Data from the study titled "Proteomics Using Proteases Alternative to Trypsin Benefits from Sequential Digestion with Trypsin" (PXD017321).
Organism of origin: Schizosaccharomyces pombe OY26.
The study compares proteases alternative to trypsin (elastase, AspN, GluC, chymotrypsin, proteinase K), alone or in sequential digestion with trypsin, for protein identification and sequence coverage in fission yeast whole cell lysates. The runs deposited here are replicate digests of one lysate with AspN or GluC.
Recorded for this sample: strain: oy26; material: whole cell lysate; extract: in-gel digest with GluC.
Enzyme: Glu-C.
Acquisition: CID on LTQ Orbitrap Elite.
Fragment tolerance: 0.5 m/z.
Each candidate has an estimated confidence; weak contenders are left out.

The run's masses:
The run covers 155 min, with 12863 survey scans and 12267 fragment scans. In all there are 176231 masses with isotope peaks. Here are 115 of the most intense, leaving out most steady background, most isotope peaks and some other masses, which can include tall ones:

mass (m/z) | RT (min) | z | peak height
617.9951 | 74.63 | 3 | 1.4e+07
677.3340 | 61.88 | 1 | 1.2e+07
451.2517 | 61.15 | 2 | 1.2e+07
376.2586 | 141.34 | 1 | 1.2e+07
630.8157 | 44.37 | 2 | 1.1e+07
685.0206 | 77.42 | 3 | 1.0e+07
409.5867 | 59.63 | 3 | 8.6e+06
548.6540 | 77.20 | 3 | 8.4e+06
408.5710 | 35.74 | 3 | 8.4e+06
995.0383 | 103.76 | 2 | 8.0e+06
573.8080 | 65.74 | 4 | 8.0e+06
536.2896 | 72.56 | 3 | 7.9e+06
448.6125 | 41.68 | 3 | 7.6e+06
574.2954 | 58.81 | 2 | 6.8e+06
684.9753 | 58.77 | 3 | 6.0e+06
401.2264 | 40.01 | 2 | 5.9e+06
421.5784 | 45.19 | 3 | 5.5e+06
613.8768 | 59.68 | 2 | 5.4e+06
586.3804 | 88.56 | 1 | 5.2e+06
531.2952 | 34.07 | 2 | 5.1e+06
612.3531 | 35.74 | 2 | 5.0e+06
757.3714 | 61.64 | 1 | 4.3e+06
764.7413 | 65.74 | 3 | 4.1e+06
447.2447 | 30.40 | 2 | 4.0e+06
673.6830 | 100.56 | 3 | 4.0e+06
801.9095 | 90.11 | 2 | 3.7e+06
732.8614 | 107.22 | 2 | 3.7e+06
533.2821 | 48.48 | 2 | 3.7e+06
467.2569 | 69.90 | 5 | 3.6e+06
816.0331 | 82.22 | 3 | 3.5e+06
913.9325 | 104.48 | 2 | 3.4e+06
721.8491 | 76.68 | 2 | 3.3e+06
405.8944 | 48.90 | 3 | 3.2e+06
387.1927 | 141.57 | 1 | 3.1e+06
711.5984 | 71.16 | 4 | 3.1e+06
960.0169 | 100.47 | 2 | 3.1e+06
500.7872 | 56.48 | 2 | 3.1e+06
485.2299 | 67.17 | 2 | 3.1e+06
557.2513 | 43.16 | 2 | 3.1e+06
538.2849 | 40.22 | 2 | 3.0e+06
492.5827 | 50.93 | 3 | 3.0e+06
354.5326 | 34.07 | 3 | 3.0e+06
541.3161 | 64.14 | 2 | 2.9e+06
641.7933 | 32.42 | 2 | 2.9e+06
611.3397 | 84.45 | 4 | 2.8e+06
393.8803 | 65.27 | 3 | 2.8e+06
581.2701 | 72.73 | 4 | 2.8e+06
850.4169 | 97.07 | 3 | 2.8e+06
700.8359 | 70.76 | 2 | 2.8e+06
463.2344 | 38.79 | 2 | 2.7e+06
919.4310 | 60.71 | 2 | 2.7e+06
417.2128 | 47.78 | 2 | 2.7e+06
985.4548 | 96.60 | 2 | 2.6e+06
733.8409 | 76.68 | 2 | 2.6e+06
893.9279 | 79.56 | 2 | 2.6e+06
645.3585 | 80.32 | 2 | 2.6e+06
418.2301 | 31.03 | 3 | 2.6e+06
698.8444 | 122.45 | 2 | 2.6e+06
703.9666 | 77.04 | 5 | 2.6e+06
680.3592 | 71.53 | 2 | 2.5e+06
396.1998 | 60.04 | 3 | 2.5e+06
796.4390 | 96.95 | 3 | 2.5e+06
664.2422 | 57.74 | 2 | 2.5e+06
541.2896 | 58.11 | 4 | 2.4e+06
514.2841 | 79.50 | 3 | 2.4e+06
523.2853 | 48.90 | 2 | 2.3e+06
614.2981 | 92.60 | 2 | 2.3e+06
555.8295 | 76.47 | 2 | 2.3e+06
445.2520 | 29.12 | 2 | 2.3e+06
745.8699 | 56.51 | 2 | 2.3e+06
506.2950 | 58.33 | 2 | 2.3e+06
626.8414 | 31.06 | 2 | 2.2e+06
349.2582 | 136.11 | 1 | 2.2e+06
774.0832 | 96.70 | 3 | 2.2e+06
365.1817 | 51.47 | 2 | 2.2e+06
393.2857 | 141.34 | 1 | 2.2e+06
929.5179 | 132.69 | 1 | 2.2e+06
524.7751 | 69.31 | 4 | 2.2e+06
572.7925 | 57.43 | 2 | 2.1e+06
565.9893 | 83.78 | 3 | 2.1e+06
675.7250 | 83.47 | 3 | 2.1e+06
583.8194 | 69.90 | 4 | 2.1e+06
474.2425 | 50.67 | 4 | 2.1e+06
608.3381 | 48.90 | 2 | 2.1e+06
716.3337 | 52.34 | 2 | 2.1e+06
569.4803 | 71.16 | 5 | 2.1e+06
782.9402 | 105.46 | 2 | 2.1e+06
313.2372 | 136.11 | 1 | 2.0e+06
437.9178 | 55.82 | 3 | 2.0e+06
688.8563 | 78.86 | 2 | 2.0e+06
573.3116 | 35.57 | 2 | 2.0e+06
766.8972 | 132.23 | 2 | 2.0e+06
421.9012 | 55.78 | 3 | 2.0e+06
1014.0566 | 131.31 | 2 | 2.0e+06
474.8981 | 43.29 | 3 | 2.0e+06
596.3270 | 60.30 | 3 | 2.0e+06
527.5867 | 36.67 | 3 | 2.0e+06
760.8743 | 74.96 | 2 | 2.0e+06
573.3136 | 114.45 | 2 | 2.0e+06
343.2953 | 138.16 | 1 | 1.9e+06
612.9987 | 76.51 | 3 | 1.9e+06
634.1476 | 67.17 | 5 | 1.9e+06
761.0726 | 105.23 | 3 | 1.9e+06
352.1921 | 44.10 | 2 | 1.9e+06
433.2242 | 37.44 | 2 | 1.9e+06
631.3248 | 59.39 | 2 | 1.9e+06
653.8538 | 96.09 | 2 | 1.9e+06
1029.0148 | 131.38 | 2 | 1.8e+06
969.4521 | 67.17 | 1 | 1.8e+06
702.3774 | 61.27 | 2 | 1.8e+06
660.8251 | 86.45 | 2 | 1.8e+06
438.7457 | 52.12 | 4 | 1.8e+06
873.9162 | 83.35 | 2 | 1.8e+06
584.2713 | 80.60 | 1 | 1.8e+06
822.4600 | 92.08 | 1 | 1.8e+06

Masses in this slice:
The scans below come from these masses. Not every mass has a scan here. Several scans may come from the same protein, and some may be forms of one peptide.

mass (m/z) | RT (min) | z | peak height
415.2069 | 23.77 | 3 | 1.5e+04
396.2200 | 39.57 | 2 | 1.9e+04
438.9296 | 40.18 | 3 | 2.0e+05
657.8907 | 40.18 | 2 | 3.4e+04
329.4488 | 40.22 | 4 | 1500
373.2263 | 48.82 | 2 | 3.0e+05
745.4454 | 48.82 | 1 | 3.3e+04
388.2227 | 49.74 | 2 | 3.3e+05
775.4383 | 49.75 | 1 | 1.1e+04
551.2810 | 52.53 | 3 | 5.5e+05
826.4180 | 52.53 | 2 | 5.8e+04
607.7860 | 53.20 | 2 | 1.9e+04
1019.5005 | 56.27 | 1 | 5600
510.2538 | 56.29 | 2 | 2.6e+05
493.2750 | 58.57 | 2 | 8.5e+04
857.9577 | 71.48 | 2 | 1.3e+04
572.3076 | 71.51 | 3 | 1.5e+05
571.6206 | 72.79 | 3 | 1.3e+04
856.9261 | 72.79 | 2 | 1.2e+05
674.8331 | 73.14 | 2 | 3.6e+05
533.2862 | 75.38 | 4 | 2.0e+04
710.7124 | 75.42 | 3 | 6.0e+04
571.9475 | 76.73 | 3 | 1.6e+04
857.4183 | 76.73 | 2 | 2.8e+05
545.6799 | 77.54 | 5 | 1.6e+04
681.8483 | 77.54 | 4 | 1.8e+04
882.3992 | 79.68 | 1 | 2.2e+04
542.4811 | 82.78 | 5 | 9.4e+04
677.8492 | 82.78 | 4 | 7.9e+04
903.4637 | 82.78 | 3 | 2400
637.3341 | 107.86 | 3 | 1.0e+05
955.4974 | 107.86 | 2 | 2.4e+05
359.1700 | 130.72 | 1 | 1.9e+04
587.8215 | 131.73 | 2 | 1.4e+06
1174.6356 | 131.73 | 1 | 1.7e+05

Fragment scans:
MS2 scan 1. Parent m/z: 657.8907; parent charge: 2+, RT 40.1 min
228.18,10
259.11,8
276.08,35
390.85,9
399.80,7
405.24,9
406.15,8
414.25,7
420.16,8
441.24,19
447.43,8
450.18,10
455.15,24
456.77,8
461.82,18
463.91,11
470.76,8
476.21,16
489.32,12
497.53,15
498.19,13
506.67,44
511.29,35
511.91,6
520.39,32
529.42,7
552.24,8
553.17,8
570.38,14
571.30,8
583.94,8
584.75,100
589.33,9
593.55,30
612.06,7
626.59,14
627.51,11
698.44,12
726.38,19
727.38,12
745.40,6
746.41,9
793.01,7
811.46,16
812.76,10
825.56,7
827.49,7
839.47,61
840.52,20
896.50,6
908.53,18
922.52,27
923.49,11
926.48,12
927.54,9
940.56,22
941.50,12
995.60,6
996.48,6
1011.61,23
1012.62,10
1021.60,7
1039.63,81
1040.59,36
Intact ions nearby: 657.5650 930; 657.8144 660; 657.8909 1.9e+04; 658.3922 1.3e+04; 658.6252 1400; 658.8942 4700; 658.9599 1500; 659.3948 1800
Possible peptides:
1) RVGKEGVITVKE	0.99
Protein: Heat shock protein 60, mitochondrial (hsp60, Q09864)
Marked peaks:
* 276.08 = y2
* 476.21 = y4
* 589.33 = y5
* 745.40 = y7
* 441.24 = b4
* 570.38 = b5
* 726.38 = b7
* 839.47 = b8
* 940.56 = b9
* 470.76 = b9^2
* 1039.63 = b10
* 520.39 = b10^2
* 259.11 = y2-NH3
* 552.24 = b5-H2O
* 922.52 = b9-H2O
* 1021.60 = b10-H2O
* 228.18 = a2
* 811.46 = a8
* 1011.61 = a10
* 840.52 = b8 isotope
* 941.50 = b9 isotope
* 1040.59 = b10 isotope

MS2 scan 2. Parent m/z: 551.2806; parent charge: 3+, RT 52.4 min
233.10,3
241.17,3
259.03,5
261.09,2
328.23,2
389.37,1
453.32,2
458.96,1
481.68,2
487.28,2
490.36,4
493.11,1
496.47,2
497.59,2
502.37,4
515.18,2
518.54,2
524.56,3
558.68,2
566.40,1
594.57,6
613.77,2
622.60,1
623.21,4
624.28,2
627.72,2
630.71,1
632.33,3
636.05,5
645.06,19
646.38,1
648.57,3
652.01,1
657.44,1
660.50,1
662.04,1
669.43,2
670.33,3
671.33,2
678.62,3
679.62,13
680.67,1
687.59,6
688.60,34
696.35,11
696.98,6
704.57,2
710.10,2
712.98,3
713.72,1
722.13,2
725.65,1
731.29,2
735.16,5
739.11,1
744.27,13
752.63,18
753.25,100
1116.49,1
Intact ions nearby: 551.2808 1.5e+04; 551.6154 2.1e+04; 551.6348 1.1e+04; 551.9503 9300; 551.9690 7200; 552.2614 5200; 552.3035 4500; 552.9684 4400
Possible peptides:
1) FLQANKRDITTSEE	0.99
Protein: Heat shock protein 60, mitochondrial (hsp60, Q09864)
Marked peaks:
* 632.33 = y11^2
* 696.35 = y12^2
* 261.09 = b2
* 487.28 = b8^2
* 594.57 = b10^2
* 645.06 = b11^2
* 688.60 = b12^2
* 259.03 = y2-H2O
* 233.10 = a2
* 752.63 = y13^2 or b13^2

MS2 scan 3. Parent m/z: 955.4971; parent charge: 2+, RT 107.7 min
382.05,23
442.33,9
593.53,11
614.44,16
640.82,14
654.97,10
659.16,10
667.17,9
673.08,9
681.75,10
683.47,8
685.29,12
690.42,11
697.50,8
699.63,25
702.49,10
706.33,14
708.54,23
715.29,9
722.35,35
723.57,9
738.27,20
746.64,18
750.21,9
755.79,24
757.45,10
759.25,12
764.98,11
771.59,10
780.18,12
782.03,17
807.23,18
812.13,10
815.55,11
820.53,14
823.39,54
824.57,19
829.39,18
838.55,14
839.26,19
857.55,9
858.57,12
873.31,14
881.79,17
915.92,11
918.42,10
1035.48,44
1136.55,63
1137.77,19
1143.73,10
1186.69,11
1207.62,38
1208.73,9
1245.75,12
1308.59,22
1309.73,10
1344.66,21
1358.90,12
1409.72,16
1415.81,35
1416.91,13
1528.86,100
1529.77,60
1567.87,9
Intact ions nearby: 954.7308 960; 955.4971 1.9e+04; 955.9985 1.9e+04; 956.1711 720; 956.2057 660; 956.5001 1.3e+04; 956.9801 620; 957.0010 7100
Possible peptides:
1) VAGDGTTTATVLTRAIFSE	0.99
Protein: Heat shock protein 60, mitochondrial (hsp60, Q09864)
Marked peaks:
* 722.35 = y6
* 823.39 = y7
* 1035.48 = y9
* 1136.55 = y10
* 1207.62 = y11
* 1308.59 = y12
* 654.97 = y12^2
* 1409.72 = y13
* 1567.87 = y15
* 1344.66 = b14
* 1415.81 = b15
* 1528.86 = b16
* 838.55 = b17^2
* 918.42 = y8-H2O
* 685.29 = b8-H2O
* 382.05 = y3 or b5-H2O
* 824.57 = y7 isotope
* 1208.73 = y11 isotope
* 1309.73 = y12 isotope
* 1416.91 = b15 isotope
* 1529.77 = b16 isotope

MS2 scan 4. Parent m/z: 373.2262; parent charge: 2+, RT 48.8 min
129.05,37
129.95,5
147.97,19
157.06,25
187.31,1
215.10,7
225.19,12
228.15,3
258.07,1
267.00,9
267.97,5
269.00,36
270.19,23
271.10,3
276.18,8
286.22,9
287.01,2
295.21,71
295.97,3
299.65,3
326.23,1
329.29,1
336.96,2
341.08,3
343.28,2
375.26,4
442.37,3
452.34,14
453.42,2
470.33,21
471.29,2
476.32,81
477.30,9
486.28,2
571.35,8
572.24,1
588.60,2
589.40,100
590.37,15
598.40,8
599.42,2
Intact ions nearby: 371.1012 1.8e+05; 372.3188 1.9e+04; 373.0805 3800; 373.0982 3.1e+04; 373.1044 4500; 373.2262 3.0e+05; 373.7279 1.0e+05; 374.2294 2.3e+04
Relative to scan 1, the neutral mass is about 569.33 Da lighter. The peaks in common include that scan's y2, y4 and y5. Moved by the same mass: scan 1's b7 to 157.06 (b2 here), b8 to 270.19 (b3 here), b10 to 470.33 (b5 here).
Possible peptides:
1) GVITVKE	0.99
Protein: Heat shock protein 60, mitochondrial (hsp60, Q09864)
Marked peaks:
* 147.97 = y1
* 276.18 = y2
* 375.26 = y3
* 476.32 = y4
* 589.40 = y5
* 295.21 = y5^2
* 157.06 = b2
* 270.19 = b3
* 470.33 = b5
* 598.40 = b6
* 571.35 = y5-H2O
* 286.22 = y5-H2O^2
* 452.34 = b5-H2O
* 129.05 = a2
* 442.37 = a5
* 453.42 = b5-H2O isotope
* 471.29 = b5 isotope
* 477.30 = y4 isotope
* 572.24 = y5-H2O isotope
* 590.37 = y5 isotope
* 599.42 = b6 isotope

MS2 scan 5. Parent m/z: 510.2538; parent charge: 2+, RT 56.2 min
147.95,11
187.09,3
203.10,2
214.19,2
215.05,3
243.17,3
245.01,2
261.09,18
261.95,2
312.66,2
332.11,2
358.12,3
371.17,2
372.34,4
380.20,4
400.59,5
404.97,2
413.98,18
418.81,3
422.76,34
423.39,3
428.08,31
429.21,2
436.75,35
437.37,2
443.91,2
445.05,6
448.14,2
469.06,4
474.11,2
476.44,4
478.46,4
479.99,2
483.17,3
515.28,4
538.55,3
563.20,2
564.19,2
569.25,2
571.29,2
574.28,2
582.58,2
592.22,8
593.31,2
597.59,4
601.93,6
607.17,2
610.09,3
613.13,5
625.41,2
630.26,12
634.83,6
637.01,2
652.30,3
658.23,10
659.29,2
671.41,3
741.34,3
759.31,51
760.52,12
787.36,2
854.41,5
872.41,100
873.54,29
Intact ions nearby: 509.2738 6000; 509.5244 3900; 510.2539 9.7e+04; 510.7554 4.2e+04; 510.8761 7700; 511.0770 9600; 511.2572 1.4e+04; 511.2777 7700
Possible peptides:
1) GRTISDELE	0.99
Protein: Heat shock protein 60, mitochondrial (hsp60, Q09864)
Marked peaks:
* 147.95 = y1
* 261.09 = y2
* 592.22 = y5
* 428.08 = b4
* 515.28 = b5
* 630.26 = b6
* 759.31 = b7
* 872.41 = b8
* 436.75 = b8^2
* 243.17 = y2-H2O
* 574.28 = y5-H2O
* 741.34 = b7-H2O
* 854.41 = b8-H2O
* 429.21 = b4 isotope
* 593.31 = y5 isotope
* 873.54 = b8 isotope

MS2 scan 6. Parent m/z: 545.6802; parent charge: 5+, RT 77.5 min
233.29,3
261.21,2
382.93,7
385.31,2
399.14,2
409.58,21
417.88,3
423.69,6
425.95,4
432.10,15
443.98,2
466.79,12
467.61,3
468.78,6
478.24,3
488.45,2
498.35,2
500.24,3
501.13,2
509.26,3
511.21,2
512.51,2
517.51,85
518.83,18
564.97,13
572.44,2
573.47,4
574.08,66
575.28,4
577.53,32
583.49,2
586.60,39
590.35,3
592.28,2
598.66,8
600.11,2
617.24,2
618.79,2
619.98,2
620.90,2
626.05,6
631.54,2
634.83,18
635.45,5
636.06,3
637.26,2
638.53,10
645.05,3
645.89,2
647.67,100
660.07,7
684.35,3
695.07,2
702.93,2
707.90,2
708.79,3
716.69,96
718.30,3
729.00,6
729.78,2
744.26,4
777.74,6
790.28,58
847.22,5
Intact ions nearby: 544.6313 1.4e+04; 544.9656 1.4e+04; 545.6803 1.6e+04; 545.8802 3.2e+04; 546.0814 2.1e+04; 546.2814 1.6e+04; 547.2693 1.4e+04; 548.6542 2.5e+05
Possible peptides:
1) GM(+15.99)KFDRGYISPYFITDVKSQKVE	0.90
Protein: Heat shock protein 60, mitochondrial (hsp60, Q09864)
Marked peaks:
* 590.35 = y5
* 718.30 = y6
* 409.58 = y7^2
* 466.79 = y8^2
* 517.51 = y9^2
* 574.08 = y10^2
* 647.67 = y11^2
* 432.10 = y11^3
* 729.00 = y12^2
* 518.83 = y13^3
* 586.60 = b10^2
* 634.83 = b11^2
* 716.69 = b12^2
* 598.66 = b15^3
* 638.53 = y11-H2O^2
* 564.97 = b14^3 or y10-H2O^2
* 790.28 = b13^2 or b7-H2O

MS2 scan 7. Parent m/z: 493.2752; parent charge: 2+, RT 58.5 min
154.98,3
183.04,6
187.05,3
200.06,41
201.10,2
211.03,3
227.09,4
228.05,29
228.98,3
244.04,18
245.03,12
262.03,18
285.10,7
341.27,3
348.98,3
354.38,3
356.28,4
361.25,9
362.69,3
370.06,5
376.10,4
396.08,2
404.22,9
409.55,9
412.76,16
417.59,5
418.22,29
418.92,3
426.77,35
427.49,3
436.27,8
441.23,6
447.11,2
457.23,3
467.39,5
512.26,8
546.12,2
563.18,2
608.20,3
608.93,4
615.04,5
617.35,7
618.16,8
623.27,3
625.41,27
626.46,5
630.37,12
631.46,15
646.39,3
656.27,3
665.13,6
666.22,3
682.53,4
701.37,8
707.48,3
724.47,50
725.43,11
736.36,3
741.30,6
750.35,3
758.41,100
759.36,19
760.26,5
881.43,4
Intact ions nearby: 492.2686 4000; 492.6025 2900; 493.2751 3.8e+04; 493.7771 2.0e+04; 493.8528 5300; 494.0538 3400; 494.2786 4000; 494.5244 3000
Possible peptides:
1) NLGARLVQD	0.99
Protein: Heat shock protein 60, mitochondrial (hsp60, Q09864)
Marked peaks:
* 262.03 = y2
* 361.25 = y3
* 630.37 = y5
* 701.37 = y6
* 758.41 = y7
* 436.27 = y8^2
* 228.05 = b2
* 285.10 = b3
* 356.28 = b4
* 512.26 = b5
* 625.41 = b6
* 724.47 = b7
* 426.77 = b8^2
* 244.04 = y2-H2O
* 457.23 = y4-NH3
* 211.03 = b2-NH3
* 707.48 = b7-NH3
* 200.06 = a2
* 626.46 = b6 isotope
* 725.43 = b7 isotope
* 759.36 = y7 isotope

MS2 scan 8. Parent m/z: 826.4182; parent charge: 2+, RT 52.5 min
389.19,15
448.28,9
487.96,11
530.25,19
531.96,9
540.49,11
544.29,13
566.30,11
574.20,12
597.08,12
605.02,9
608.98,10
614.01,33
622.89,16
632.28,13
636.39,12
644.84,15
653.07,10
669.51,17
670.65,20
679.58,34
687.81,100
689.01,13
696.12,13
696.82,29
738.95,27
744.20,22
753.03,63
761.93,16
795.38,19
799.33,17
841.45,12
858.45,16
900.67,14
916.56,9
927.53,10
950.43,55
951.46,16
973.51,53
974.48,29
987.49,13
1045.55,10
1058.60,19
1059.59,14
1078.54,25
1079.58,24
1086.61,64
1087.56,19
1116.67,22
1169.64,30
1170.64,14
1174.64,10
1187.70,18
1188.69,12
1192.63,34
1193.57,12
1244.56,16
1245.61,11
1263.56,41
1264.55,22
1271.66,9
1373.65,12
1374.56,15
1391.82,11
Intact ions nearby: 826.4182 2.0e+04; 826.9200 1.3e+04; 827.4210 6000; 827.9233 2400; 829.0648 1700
Possible peptides:
1) FLQANKRDITTSEE	0.99
Protein: Heat shock protein 60, mitochondrial (hsp60, Q09864)
Marked peaks:
* 566.30 = y5
* 950.43 = y8
* 1078.54 = y9
* 1192.63 = y10
* 1263.56 = y11
* 632.28 = y11^2
* 1391.82 = y12
* 389.19 = b3
* 574.20 = b5
* 858.45 = b7
* 973.51 = b8
* 1086.61 = b9
* 1187.70 = b10
* 1373.65 = y12-H2O
* 841.45 = b7-NH3
* 1169.64 = b10-H2O
* 1271.66 = b11-NH3
* 1058.60 = a9
* 753.03 = y13^2 or b13^2
* 951.46 = y8 isotope
* 974.48 = b8 isotope
* 1087.56 = b9 isotope
* 1188.69 = b10 isotope
* 1193.57 = y10 isotope
* 1264.55 = y11 isotope

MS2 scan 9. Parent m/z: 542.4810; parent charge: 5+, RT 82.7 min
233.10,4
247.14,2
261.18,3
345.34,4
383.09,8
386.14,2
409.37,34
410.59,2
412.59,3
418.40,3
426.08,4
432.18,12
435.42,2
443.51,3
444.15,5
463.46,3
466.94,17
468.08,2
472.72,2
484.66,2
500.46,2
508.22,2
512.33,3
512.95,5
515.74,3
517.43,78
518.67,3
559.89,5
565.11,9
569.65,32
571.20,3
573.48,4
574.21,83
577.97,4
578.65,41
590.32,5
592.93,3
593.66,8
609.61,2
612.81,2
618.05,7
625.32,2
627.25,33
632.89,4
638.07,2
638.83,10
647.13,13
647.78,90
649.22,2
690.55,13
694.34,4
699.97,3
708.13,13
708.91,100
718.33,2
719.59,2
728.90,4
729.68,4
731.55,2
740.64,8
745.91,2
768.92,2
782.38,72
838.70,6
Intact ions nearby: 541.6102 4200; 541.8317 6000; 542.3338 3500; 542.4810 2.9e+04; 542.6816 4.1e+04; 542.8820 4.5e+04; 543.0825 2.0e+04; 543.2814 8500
Relative to scan 6, the neutral mass is about 16.00 Da lighter. Shared peaks include scan 6's y5, y7^2, y9^2, y11^2, y11^3 and y12^2. Shifted by that mass, divided by the ion's charge: scan 6's b10^2 to 578.65, b11^2 to 627.25.
Possible peptides:
1) GMKFDRGYISPYFITDVKSQKVE	0.99
Protein: Heat shock protein 60, mitochondrial (hsp60, Q09864)
Marked peaks:
* 247.14 = y2
* 590.32 = y5
* 409.37 = y7^2
* 517.43 = y9^2
* 647.78 = y11^2
* 432.18 = y11^3
* 728.90 = y12^2
* 578.65 = b10^2
* 627.25 = b11^2
* 708.13 = b12^2
* 638.83 = y11-NH3^2 or y11-H2O^2

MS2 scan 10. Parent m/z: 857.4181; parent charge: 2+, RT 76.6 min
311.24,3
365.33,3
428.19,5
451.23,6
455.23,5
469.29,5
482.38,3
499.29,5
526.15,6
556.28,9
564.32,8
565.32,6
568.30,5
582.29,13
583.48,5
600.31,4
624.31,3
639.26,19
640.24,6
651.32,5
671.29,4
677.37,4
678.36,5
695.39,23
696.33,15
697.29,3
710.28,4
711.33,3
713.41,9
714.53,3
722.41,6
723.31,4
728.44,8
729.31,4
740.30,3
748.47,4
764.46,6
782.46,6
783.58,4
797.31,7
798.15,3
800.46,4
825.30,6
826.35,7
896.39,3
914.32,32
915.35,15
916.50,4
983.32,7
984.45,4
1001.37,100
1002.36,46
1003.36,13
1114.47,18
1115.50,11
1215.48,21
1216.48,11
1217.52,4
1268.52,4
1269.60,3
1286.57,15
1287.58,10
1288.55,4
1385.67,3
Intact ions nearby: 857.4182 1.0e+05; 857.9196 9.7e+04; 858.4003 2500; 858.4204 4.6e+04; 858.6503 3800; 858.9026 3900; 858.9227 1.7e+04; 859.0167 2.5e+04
Possible peptides:
1) ISQVATISAN(+0.98)GDTHIGE	0.95
Protein: Heat shock protein 60, mitochondrial (hsp60, Q09864)
Marked peaks:
* 455.23 = y4
* 556.28 = y5
* 671.29 = y6
* 728.44 = y7
* 914.32 = y9
* 1001.37 = y10
* 1114.47 = y11
* 1215.48 = y12
* 1286.57 = y13
* 1385.67 = y14
* 428.19 = b4
* 499.29 = b5
* 600.31 = b6
* 713.41 = b7
* 800.46 = b8
* 710.28 = y7-H2O
* 825.30 = y8-H2O
* 826.35 = y8-NH3
* 896.39 = y9-H2O
* 983.32 = y10-H2O
* 1268.52 = y13-H2O
* 311.24 = b3-H2O
* 482.38 = b5-NH3
* 582.29 = b6-H2O
* 695.39 = b7-H2O
* 782.46 = b8-H2O
* 583.48 = b6-H2O isotope
* 714.53 = b7 isotope
* 729.31 = y7 isotope
* 783.58 = b8-H2O isotope
* 915.35 = y9 isotope
* 1002.36 = y10 isotope
* 1115.50 = y11 isotope
* 1216.48 = y12 isotope
* 1287.58 = y13 isotope

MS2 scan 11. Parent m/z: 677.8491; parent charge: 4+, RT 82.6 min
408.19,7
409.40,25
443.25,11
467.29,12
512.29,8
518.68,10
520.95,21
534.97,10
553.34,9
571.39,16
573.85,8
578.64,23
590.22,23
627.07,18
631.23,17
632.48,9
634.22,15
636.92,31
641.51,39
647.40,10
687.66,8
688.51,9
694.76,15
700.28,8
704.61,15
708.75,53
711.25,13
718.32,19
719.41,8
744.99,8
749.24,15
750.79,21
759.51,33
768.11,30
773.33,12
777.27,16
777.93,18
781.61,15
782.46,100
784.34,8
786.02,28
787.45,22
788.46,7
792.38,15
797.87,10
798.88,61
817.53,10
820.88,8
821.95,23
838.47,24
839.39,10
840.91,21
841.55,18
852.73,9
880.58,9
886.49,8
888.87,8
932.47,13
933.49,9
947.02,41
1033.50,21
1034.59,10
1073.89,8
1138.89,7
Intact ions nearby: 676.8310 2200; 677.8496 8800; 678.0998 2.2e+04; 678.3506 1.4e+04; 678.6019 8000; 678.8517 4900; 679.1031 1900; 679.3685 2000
The same neutral mass as scan 9, at another charge and at about the same time. The peaks in common include that scan's b11^2, y5, y7^2 and y11^2.
Possible peptides:
1) GMKFDRGYISPYFITDVKSQKVE	0.99
Protein: Heat shock protein 60, mitochondrial (hsp60, Q09864)
Marked peaks:
* 590.22 = y5
* 718.32 = y6
* 817.53 = y7
* 409.40 = y7^2
* 932.47 = y8
* 1033.50 = y9
* 573.85 = y10^2
* 647.40 = y11^2
* 777.27 = y13^2
* 820.88 = y14^2
* 749.24 = y19^3
* 840.91 = y21^3
* 792.38 = b7
* 534.97 = b9^2
* 627.07 = b11^2
* 708.75 = b12^2
* 838.47 = b14^2
* 888.87 = b15^2
* 700.28 = y6-H2O
* 719.41 = y6 isotope
* 933.49 = y8 isotope
* 1034.59 = y9 isotope

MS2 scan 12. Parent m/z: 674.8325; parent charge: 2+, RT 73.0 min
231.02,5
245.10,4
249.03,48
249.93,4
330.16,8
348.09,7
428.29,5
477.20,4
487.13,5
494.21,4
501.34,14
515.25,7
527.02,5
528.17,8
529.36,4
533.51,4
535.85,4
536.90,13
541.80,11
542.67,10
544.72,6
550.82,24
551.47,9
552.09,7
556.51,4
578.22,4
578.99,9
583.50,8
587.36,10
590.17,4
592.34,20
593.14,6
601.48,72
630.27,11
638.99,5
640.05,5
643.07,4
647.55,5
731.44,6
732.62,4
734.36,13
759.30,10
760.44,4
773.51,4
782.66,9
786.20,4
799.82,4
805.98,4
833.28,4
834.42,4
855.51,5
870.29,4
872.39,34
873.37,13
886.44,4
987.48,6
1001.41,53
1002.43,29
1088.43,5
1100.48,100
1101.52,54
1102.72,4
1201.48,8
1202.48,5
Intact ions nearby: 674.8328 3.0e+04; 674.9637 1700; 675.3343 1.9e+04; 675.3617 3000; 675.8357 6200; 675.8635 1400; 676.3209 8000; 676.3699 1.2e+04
Relative to scan 5, this peptide measures about 329.16 Da heavier. Recurring here: scan 5's b4, b5, b6, b7 and b8. Moved by the same mass, divided by the ion's charge: scan 5's b8^2 to 601.48 (b11^2 here), y1 to 477.20 (y4 here), y2 to 590.17 (y5 here).
Possible peptides:
1) GRTISDELEVTE	0.99
Protein: Heat shock protein 60, mitochondrial (hsp60, Q09864)
Marked peaks:
* 249.03 = y2
* 348.09 = y3
* 477.20 = y4
* 590.17 = y5
* 834.42 = y7
* 428.29 = b4
* 515.25 = b5
* 630.27 = b6
* 759.30 = b7
* 872.39 = b8
* 1001.41 = b9
* 501.34 = b9^2
* 1100.48 = b10
* 550.82 = b10^2
* 1201.48 = b11
* 601.48 = b11^2
* 231.02 = y2-H2O
* 330.16 = y3-H2O
* 541.80 = b10-H2O^2
* 592.34 = b11-H2O^2
* 760.44 = b7 isotope
* 873.37 = b8 isotope
* 1002.43 = b9 isotope
* 1101.52 = b10 isotope
* 1202.48 = b11 isotope

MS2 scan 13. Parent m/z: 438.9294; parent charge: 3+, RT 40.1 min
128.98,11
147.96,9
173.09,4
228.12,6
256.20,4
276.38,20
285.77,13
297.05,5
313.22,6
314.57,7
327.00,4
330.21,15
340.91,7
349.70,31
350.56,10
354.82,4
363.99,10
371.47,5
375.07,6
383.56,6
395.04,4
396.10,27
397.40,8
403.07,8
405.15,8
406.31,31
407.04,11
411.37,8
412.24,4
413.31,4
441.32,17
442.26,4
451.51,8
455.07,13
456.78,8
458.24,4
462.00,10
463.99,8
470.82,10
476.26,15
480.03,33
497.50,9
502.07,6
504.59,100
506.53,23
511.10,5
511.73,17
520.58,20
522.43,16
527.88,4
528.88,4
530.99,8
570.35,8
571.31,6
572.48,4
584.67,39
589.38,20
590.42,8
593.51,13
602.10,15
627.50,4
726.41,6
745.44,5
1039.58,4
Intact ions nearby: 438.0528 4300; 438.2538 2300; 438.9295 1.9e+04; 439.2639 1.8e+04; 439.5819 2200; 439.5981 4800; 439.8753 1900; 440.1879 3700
Same neutral mass as scan 1, in a different charge state and at about the same time. Shared peaks include scan 1's b7, b9^2, b10, b10^2, y2, y4, y5 and y7.
Possible peptides:
1) RVGKEGVITVKE	0.99
Protein: Heat shock protein 60, mitochondrial (hsp60, Q09864)
Marked peaks:
* 147.96 = y1
* 276.38 = y2
* 476.26 = y4
* 589.38 = y5
* 745.44 = y7
* 502.07 = y9^2
* 256.20 = b2
* 313.22 = b3
* 441.32 = b4
* 570.35 = b5
* 285.77 = b5^2
* 627.50 = b6
* 726.41 = b7
* 363.99 = b7^2
* 470.82 = b9^2
* 1039.58 = b10
* 520.58 = b10^2
* 584.67 = b11^2
* 458.24 = y4-H2O
* 462.00 = b9-H2O^2
* 228.12 = a2
* 128.98 = b2^2 or a1
* 511.73 = b10-H2O^2 or b10-NH3^2
* 442.26 = b4 isotope
* 590.42 = y5 isotope

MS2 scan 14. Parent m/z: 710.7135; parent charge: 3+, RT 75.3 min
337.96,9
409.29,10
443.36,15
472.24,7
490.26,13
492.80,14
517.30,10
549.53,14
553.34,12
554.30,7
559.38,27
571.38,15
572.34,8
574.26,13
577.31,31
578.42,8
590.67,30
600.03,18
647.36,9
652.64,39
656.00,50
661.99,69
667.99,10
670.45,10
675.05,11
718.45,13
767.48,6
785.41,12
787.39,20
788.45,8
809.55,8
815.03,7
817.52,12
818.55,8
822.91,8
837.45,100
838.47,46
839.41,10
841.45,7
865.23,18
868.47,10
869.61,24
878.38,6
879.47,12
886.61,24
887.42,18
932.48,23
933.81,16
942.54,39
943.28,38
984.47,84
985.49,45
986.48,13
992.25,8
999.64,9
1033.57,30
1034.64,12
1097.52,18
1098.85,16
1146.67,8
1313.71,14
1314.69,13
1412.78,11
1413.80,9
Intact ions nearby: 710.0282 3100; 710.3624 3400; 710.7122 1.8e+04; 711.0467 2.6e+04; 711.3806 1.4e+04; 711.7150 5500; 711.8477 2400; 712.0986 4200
Compared with scan 11, the neutral mass is about 578.25 Da lighter. The peaks in common include scan 11's y6, y7, y7^2, y8, y9, y10^2 and y11^2. Moved by the same mass, divided by the ion's charge: that scan's b11^2 to 337.96 (b6^2 here), b14^2 to 549.53 (b9^2 here), b15^2 to 600.03 (b10^2 here).
Possible peptides:
1) RGYISPYFITDVKSQKVE	0.99
Protein: Heat shock protein 60, mitochondrial (hsp60, Q09864)
Marked peaks:
* 718.45 = y6
* 817.52 = y7
* 409.29 = y7^2
* 932.48 = y8
* 1033.57 = y9
* 517.30 = y9^2
* 1146.67 = y10
* 574.26 = y10^2
* 647.36 = y11^2
* 490.26 = b4
* 577.31 = b5
* 337.96 = b6^2
* 837.45 = b7
* 984.47 = b8
* 492.80 = b8^2
* 1097.52 = b9
* 549.53 = b9^2
* 600.03 = b10^2
* 1313.71 = b11
* 1412.78 = b12
* 878.38 = b15^2
* 942.54 = b16^2
* 992.25 = b17^2
* 661.99 = b17^3
* 868.47 = y15-H2O^2
* 472.24 = b4-H2O
* 559.38 = b5-H2O
* 869.61 = b15-H2O^2
* 578.42 = b5 isotope
* 818.55 = y7 isotope
* 838.47 = b7 isotope
* 985.49 = b8 isotope
* 1034.64 = y9 isotope
* 1314.69 = b11 isotope
* 1413.80 = b12 isotope

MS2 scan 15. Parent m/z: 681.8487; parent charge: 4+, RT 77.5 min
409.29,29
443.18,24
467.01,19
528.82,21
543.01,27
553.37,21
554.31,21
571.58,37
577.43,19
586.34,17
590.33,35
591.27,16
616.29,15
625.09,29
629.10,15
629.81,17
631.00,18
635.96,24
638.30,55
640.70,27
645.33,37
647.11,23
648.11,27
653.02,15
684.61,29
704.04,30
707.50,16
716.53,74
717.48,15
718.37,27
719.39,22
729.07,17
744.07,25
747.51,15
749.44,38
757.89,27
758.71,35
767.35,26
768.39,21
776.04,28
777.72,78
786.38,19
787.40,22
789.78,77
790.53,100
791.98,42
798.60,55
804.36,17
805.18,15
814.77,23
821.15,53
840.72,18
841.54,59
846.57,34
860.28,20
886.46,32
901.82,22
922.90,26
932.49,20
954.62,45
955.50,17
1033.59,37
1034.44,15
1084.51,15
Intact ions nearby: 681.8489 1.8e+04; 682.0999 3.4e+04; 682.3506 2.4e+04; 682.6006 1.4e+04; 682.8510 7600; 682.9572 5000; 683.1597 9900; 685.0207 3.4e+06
Same neutral mass as scan 6, at another charge and at about the same time. The peaks in common include scan 6's b10^2, b12^2, y5, y6, y8^2 and y12^2.
Possible peptides:
1) GM(+15.99)KFDRGYISPYFITDVKSQKVE	0.99
Protein: Heat shock protein 60, mitochondrial (hsp60, Q09864)
Marked peaks:
* 590.33 = y5
* 718.37 = y6
* 932.49 = y8
* 467.01 = y8^2
* 1033.59 = y9
* 729.07 = y12^2
* 777.72 = y13^2
* 821.15 = y14^2
* 749.44 = y19^3
* 1084.51 = b9
* 543.01 = b9^2
* 586.34 = b10^2
* 716.53 = b12^2
* 789.78 = b13^2
* 846.57 = b14^2
* 954.62 = b16^2
* 591.27 = y5 isotope
* 1034.44 = y9 isotope

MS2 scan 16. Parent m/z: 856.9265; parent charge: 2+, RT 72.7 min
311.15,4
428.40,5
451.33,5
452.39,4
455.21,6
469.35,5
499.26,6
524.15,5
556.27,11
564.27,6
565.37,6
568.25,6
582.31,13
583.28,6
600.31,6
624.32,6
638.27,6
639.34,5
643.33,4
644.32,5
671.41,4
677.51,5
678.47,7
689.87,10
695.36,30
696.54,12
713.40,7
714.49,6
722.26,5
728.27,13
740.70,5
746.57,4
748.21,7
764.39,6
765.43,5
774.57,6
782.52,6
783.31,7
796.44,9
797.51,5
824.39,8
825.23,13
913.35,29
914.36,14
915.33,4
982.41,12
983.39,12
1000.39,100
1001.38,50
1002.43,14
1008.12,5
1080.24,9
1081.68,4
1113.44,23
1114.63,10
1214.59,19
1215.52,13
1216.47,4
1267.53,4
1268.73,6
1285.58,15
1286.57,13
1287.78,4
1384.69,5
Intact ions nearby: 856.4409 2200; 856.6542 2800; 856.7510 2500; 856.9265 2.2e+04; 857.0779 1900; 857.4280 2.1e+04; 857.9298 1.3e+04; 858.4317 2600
Against scan 10, the neutral mass is about 0.98 Da lighter. Shared peaks include that scan's b5, b6, b7, y4, y5, y6 and y7.
Possible peptides:
1) ISQVATISANGDTHIGE	0.99
Protein: Heat shock protein 60, mitochondrial (hsp60, Q09864)
Marked peaks:
* 455.21 = y4
* 556.27 = y5
* 671.41 = y6
* 728.27 = y7
* 913.35 = y9
* 1000.39 = y10
* 1113.44 = y11
* 1214.59 = y12
* 1285.58 = y13
* 643.33 = y13^2
* 1384.69 = y14
* 499.26 = b5
* 600.31 = b6
* 713.40 = b7
* 824.39 = y8-H2O
* 825.23 = y8-NH3
* 982.41 = y10-H2O
* 983.39 = y10-NH3
* 1267.53 = y13-H2O
* 311.15 = b3-H2O
* 582.31 = b6-H2O
* 695.36 = b7-H2O
* 782.52 = b8-H2O
* 696.54 = b7-H2O isotope
* 914.36 = y9 isotope
* 1001.38 = y10 isotope
* 1114.63 = y11 isotope
* 1215.52 = y12 isotope
* 1286.57 = y13 isotope

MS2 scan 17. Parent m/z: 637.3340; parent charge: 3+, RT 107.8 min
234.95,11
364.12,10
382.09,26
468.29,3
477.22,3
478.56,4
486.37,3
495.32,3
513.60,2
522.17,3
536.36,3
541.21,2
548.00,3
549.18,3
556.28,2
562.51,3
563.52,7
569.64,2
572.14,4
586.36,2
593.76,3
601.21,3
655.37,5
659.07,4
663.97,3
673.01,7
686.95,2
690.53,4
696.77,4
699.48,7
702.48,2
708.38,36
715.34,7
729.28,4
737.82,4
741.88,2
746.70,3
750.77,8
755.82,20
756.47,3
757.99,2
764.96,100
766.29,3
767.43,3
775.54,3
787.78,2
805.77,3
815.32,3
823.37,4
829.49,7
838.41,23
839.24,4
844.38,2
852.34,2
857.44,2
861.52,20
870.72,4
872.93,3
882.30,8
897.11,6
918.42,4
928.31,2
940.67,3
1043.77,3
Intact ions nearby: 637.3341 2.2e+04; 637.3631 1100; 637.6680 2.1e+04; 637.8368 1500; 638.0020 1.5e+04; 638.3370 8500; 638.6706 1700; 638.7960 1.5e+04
Possible peptides:
1) VAGDGTTTATVLTRAIFSE	0.99
Protein: Heat shock protein 60, mitochondrial (hsp60, Q09864)
Marked peaks:
* 234.95 = y2
* 382.09 = y3
* 495.32 = y4
* 823.37 = y7
* 708.38 = b15^2
* 764.96 = b16^2
* 838.41 = b17^2
* 882.30 = b18^2
* 364.12 = y3-H2O
* 477.22 = y4-H2O
* 918.42 = y8-H2O
* 861.52 = y17-H2O^2
* 755.82 = y14^2 or b16-H2O^2

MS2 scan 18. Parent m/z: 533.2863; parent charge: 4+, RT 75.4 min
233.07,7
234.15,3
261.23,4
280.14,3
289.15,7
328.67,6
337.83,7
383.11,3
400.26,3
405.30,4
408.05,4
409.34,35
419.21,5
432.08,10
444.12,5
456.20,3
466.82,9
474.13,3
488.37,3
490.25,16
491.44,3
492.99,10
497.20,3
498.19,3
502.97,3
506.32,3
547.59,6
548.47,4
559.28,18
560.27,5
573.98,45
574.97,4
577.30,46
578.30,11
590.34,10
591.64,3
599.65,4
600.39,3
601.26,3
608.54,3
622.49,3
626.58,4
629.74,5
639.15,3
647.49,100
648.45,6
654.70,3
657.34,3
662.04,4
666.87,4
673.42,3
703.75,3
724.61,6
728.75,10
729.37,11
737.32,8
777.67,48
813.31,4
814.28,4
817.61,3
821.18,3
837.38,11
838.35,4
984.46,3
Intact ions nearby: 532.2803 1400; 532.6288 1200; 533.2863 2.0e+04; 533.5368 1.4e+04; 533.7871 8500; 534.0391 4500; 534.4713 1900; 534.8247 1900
The same neutral mass as scan 14, in a different charge state and at about the same time. The peaks in common include that scan's b5, b7, b8, b8^2, y7, y7^2, y10^2 and y11^2.
Possible peptides:
1) RGYISPYFITDVKSQKVE	0.99
Protein: Heat shock protein 60, mitochondrial (hsp60, Q09864)
Marked peaks:
* 590.34 = y5
* 817.61 = y7
* 409.34 = y7^2
* 466.82 = y8^2
* 573.98 = y10^2
* 647.49 = y11^2
* 432.08 = y11^3
* 729.37 = y12^2
* 777.67 = y13^2
* 490.25 = b4
* 577.30 = b5
* 837.38 = b7
* 984.46 = b8
* 492.99 = b8^2
* 559.28 = b5-H2O
* 491.44 = b4 isotope
* 578.30 = b5 isotope
* 838.35 = b7 isotope

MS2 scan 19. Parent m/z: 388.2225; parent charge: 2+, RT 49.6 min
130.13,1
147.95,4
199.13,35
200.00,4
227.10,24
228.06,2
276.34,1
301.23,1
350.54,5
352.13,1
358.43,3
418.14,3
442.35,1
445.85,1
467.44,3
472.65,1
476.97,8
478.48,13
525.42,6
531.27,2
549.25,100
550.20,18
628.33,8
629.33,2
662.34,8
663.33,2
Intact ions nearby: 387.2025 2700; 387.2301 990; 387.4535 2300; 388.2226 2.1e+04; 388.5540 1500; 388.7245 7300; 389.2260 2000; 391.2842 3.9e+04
Possible peptides:
1) LLAKAME	0.99
Protein: Heat shock protein 60, mitochondrial (hsp60, Q09864)
Marked peaks:
* 147.95 = y1
* 478.48 = y4
* 549.25 = y5
* 662.34 = y6
* 227.10 = b2
* 628.33 = b6
* 199.13 = a2
* 550.20 = y5 isotope
* 629.33 = b6 isotope
* 663.33 = y6 isotope

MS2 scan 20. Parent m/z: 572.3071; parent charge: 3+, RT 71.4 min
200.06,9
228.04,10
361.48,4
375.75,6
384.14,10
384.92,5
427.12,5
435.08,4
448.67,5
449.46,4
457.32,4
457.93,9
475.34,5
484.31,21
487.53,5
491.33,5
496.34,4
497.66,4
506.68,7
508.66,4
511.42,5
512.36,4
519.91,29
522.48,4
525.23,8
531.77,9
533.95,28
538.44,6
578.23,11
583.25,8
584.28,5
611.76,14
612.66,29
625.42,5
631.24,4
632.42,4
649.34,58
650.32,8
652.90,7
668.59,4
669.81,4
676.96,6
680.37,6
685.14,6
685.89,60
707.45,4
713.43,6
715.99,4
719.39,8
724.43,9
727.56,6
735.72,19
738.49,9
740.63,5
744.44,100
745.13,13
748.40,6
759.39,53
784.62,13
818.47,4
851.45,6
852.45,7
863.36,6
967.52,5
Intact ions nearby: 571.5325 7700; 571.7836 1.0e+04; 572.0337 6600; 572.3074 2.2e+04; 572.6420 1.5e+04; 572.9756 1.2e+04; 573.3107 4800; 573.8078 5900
Compared with scan 7, the neutral mass is about 729.36 Da heavier. The peaks in common include scan 7's b2, b6 and b7.
Possible peptides:
1) NLGARLVQDVASKTNE	0.99
Protein: Heat shock protein 60, mitochondrial (hsp60, Q09864)
Marked peaks:
* 491.33 = y4
* 578.23 = y5
* 649.34 = y6
* 748.40 = y7
* 863.36 = y8
* 496.34 = y9^2
* 680.37 = y12^2
* 715.99 = y13^2
* 744.44 = y14^2
* 228.04 = b2
* 625.42 = b6
* 724.43 = b7
* 852.45 = b8
* 967.52 = b9
* 533.95 = b10^2
* 612.66 = b12^2
* 676.96 = b13^2
* 727.56 = b14^2
* 784.62 = b15^2
* 631.24 = y6-H2O
* 200.06 = a2
* 484.31 = b9^2 or a5
* 650.32 = y6 isotope

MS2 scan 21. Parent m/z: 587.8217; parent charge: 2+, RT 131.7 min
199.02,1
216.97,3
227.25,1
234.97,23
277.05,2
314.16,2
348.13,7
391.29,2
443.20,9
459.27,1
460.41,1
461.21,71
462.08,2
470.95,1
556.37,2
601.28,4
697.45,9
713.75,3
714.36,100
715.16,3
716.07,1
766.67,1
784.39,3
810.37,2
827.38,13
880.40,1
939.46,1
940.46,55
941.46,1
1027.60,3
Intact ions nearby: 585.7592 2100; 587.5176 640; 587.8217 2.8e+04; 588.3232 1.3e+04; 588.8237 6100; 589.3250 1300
Possible peptides:
1) FENPLILLSE	0.99
Protein: Heat shock protein 60, mitochondrial (hsp60, Q09864)
Marked peaks:
* 234.97 = y2
* 348.13 = y3
* 461.21 = y4
* 784.39 = y7
* 277.05 = b2
* 601.28 = b5
* 714.36 = b6
* 827.38 = b7
* 940.46 = b8
* 216.97 = y2-H2O
* 443.20 = y4-H2O
* 697.45 = b6-NH3
* 810.37 = b7-NH3
* 462.08 = y4 isotope
* 715.16 = b6 isotope
* 941.46 = b8 isotope

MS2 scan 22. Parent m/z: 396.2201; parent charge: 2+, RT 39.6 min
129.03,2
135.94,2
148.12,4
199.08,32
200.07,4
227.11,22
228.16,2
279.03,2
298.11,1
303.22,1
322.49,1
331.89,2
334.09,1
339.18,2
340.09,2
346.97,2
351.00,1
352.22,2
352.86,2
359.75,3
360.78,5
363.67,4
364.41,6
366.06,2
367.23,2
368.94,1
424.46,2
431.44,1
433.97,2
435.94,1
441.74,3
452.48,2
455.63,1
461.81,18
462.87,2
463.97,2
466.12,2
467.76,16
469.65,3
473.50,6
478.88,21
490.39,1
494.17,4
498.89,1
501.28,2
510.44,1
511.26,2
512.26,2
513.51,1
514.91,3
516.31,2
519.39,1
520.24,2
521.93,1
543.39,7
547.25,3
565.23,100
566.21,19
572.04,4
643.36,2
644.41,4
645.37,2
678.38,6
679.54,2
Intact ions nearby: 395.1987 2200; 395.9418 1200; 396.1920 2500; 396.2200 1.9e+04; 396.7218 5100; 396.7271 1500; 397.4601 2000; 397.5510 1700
Against scan 19, the neutral mass is about 16.00 Da heavier. Recurring here: that scan's b2 and y1. Moved by the same mass: that scan's b6 to 644.41, y4 to 494.17, y5 to 565.23, y6 to 678.38.
Possible peptides:
1) LLAKAM(+15.99)E	0.99
Protein: Heat shock protein 60, mitochondrial (hsp60, Q09864)
Marked peaks:
* 148.12 = y1
* 494.17 = y4
* 565.23 = y5
* 678.38 = y6
* 227.11 = b2
* 644.41 = b6
* 547.25 = y5-H2O
* 199.08 = a2
* 566.21 = y5 isotope
* 645.37 = b6 isotope
* 679.54 = y6 isotope

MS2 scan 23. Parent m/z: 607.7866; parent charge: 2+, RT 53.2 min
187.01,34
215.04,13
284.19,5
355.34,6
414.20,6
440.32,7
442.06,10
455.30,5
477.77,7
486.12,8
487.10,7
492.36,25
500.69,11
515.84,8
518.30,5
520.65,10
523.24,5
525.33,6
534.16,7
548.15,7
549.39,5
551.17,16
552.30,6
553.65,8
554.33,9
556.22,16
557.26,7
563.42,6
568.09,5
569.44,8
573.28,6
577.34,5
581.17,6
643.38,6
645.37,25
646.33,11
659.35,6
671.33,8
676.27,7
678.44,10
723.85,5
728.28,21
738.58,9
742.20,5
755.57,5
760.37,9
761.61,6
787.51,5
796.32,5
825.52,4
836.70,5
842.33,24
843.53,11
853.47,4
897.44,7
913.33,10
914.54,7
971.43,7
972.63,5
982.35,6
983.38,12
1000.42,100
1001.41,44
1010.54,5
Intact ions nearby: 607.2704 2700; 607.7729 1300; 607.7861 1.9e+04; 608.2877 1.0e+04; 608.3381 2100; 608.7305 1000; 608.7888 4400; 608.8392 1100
Compared with scan 16, the neutral mass is about 498.28 Da lighter. Recurring here: that scan's y4, y5, y6, y7, y9 and y10. Shifted by that mass: scan 16's b7 to 215.04 (b2 here).
Possible peptides:
1) TISANGDTHIGE	0.99
Protein: Heat shock protein 60, mitochondrial (hsp60, Q09864)
Marked peaks:
* 455.30 = y4
* 556.22 = y5
* 671.33 = y6
* 728.28 = y7
* 842.33 = y8
* 913.33 = y9
* 1000.42 = y10
* 500.69 = y10^2
* 215.04 = b2
* 659.35 = b7
* 760.37 = b8
* 897.44 = b9
* 1010.54 = b10
* 982.35 = y10-H2O
* 983.38 = y10-NH3
* 284.19 = b3-H2O
* 187.01 = a2 or y2-H2O
* 843.53 = y8 isotope
* 1001.41 = y10 isotope

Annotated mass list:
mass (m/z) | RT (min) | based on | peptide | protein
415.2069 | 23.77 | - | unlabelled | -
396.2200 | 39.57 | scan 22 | LLAKAM(+15.99)E | hsp60
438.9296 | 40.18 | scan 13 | RVGKEGVITVKE | hsp60
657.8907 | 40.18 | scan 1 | RVGKEGVITVKE | hsp60
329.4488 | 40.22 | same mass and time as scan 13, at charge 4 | RVGKEGVITVKE | hsp60
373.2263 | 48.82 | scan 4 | GVITVKE | hsp60
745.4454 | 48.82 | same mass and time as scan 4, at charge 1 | GVITVKE | hsp60
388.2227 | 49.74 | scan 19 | LLAKAME | hsp60
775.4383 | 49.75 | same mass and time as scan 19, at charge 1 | LLAKAME | hsp60
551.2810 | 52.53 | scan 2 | FLQANKRDITTSEE | hsp60
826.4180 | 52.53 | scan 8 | FLQANKRDITTSEE | hsp60
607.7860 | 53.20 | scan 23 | TISANGDTHIGE | hsp60
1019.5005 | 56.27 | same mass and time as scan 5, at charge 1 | GRTISDELE | hsp60
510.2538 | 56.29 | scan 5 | GRTISDELE | hsp60
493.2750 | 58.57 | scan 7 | NLGARLVQD | hsp60
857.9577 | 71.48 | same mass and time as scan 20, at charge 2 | NLGARLVQDVASKTNE | hsp60
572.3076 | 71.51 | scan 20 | NLGARLVQDVASKTNE | hsp60
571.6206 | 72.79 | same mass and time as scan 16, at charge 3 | ISQVATISANGDTHIGE | hsp60
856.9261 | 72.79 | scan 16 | ISQVATISANGDTHIGE | hsp60
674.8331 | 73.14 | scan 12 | GRTISDELEVTE | hsp60
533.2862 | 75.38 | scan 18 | RGYISPYFITDVKSQKVE | hsp60
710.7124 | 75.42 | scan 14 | RGYISPYFITDVKSQKVE | hsp60
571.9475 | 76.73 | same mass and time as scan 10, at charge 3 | ISQVATISAN(+0.98)GDTHIGE | hsp60
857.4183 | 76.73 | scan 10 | ISQVATISAN(+0.98)GDTHIGE | hsp60
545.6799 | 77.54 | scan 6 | GM(+15.99)KFDRGYISPYFITDVKSQKVE | hsp60
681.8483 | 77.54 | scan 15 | GM(+15.99)KFDRGYISPYFITDVKSQKVE | hsp60
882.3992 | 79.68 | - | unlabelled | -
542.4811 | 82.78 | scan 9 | GMKFDRGYISPYFITDVKSQKVE | hsp60
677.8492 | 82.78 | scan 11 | GMKFDRGYISPYFITDVKSQKVE | hsp60
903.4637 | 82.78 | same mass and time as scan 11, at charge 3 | GMKFDRGYISPYFITDVKSQKVE | hsp60
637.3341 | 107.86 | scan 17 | VAGDGTTTATVLTRAIFSE | hsp60
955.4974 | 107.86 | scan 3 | VAGDGTTTATVLTRAIFSE | hsp60
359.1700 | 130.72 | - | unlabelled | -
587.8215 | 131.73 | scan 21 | FENPLILLSE | hsp60
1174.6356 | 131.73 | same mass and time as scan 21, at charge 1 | FENPLILLSE | hsp60

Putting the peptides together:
- Scans 1, 2, 3, 4, 5, 6, 7, 8, 9, 10, 11, 12, 13, 14, 15, 16, 17, 18, 19, 20, 21, 22 and 23: 14 peptides of Heat shock protein 60, mitochondrial (hsp60, Q09864). These scans cover residues 99-133 and 161-255 of its 582 residues.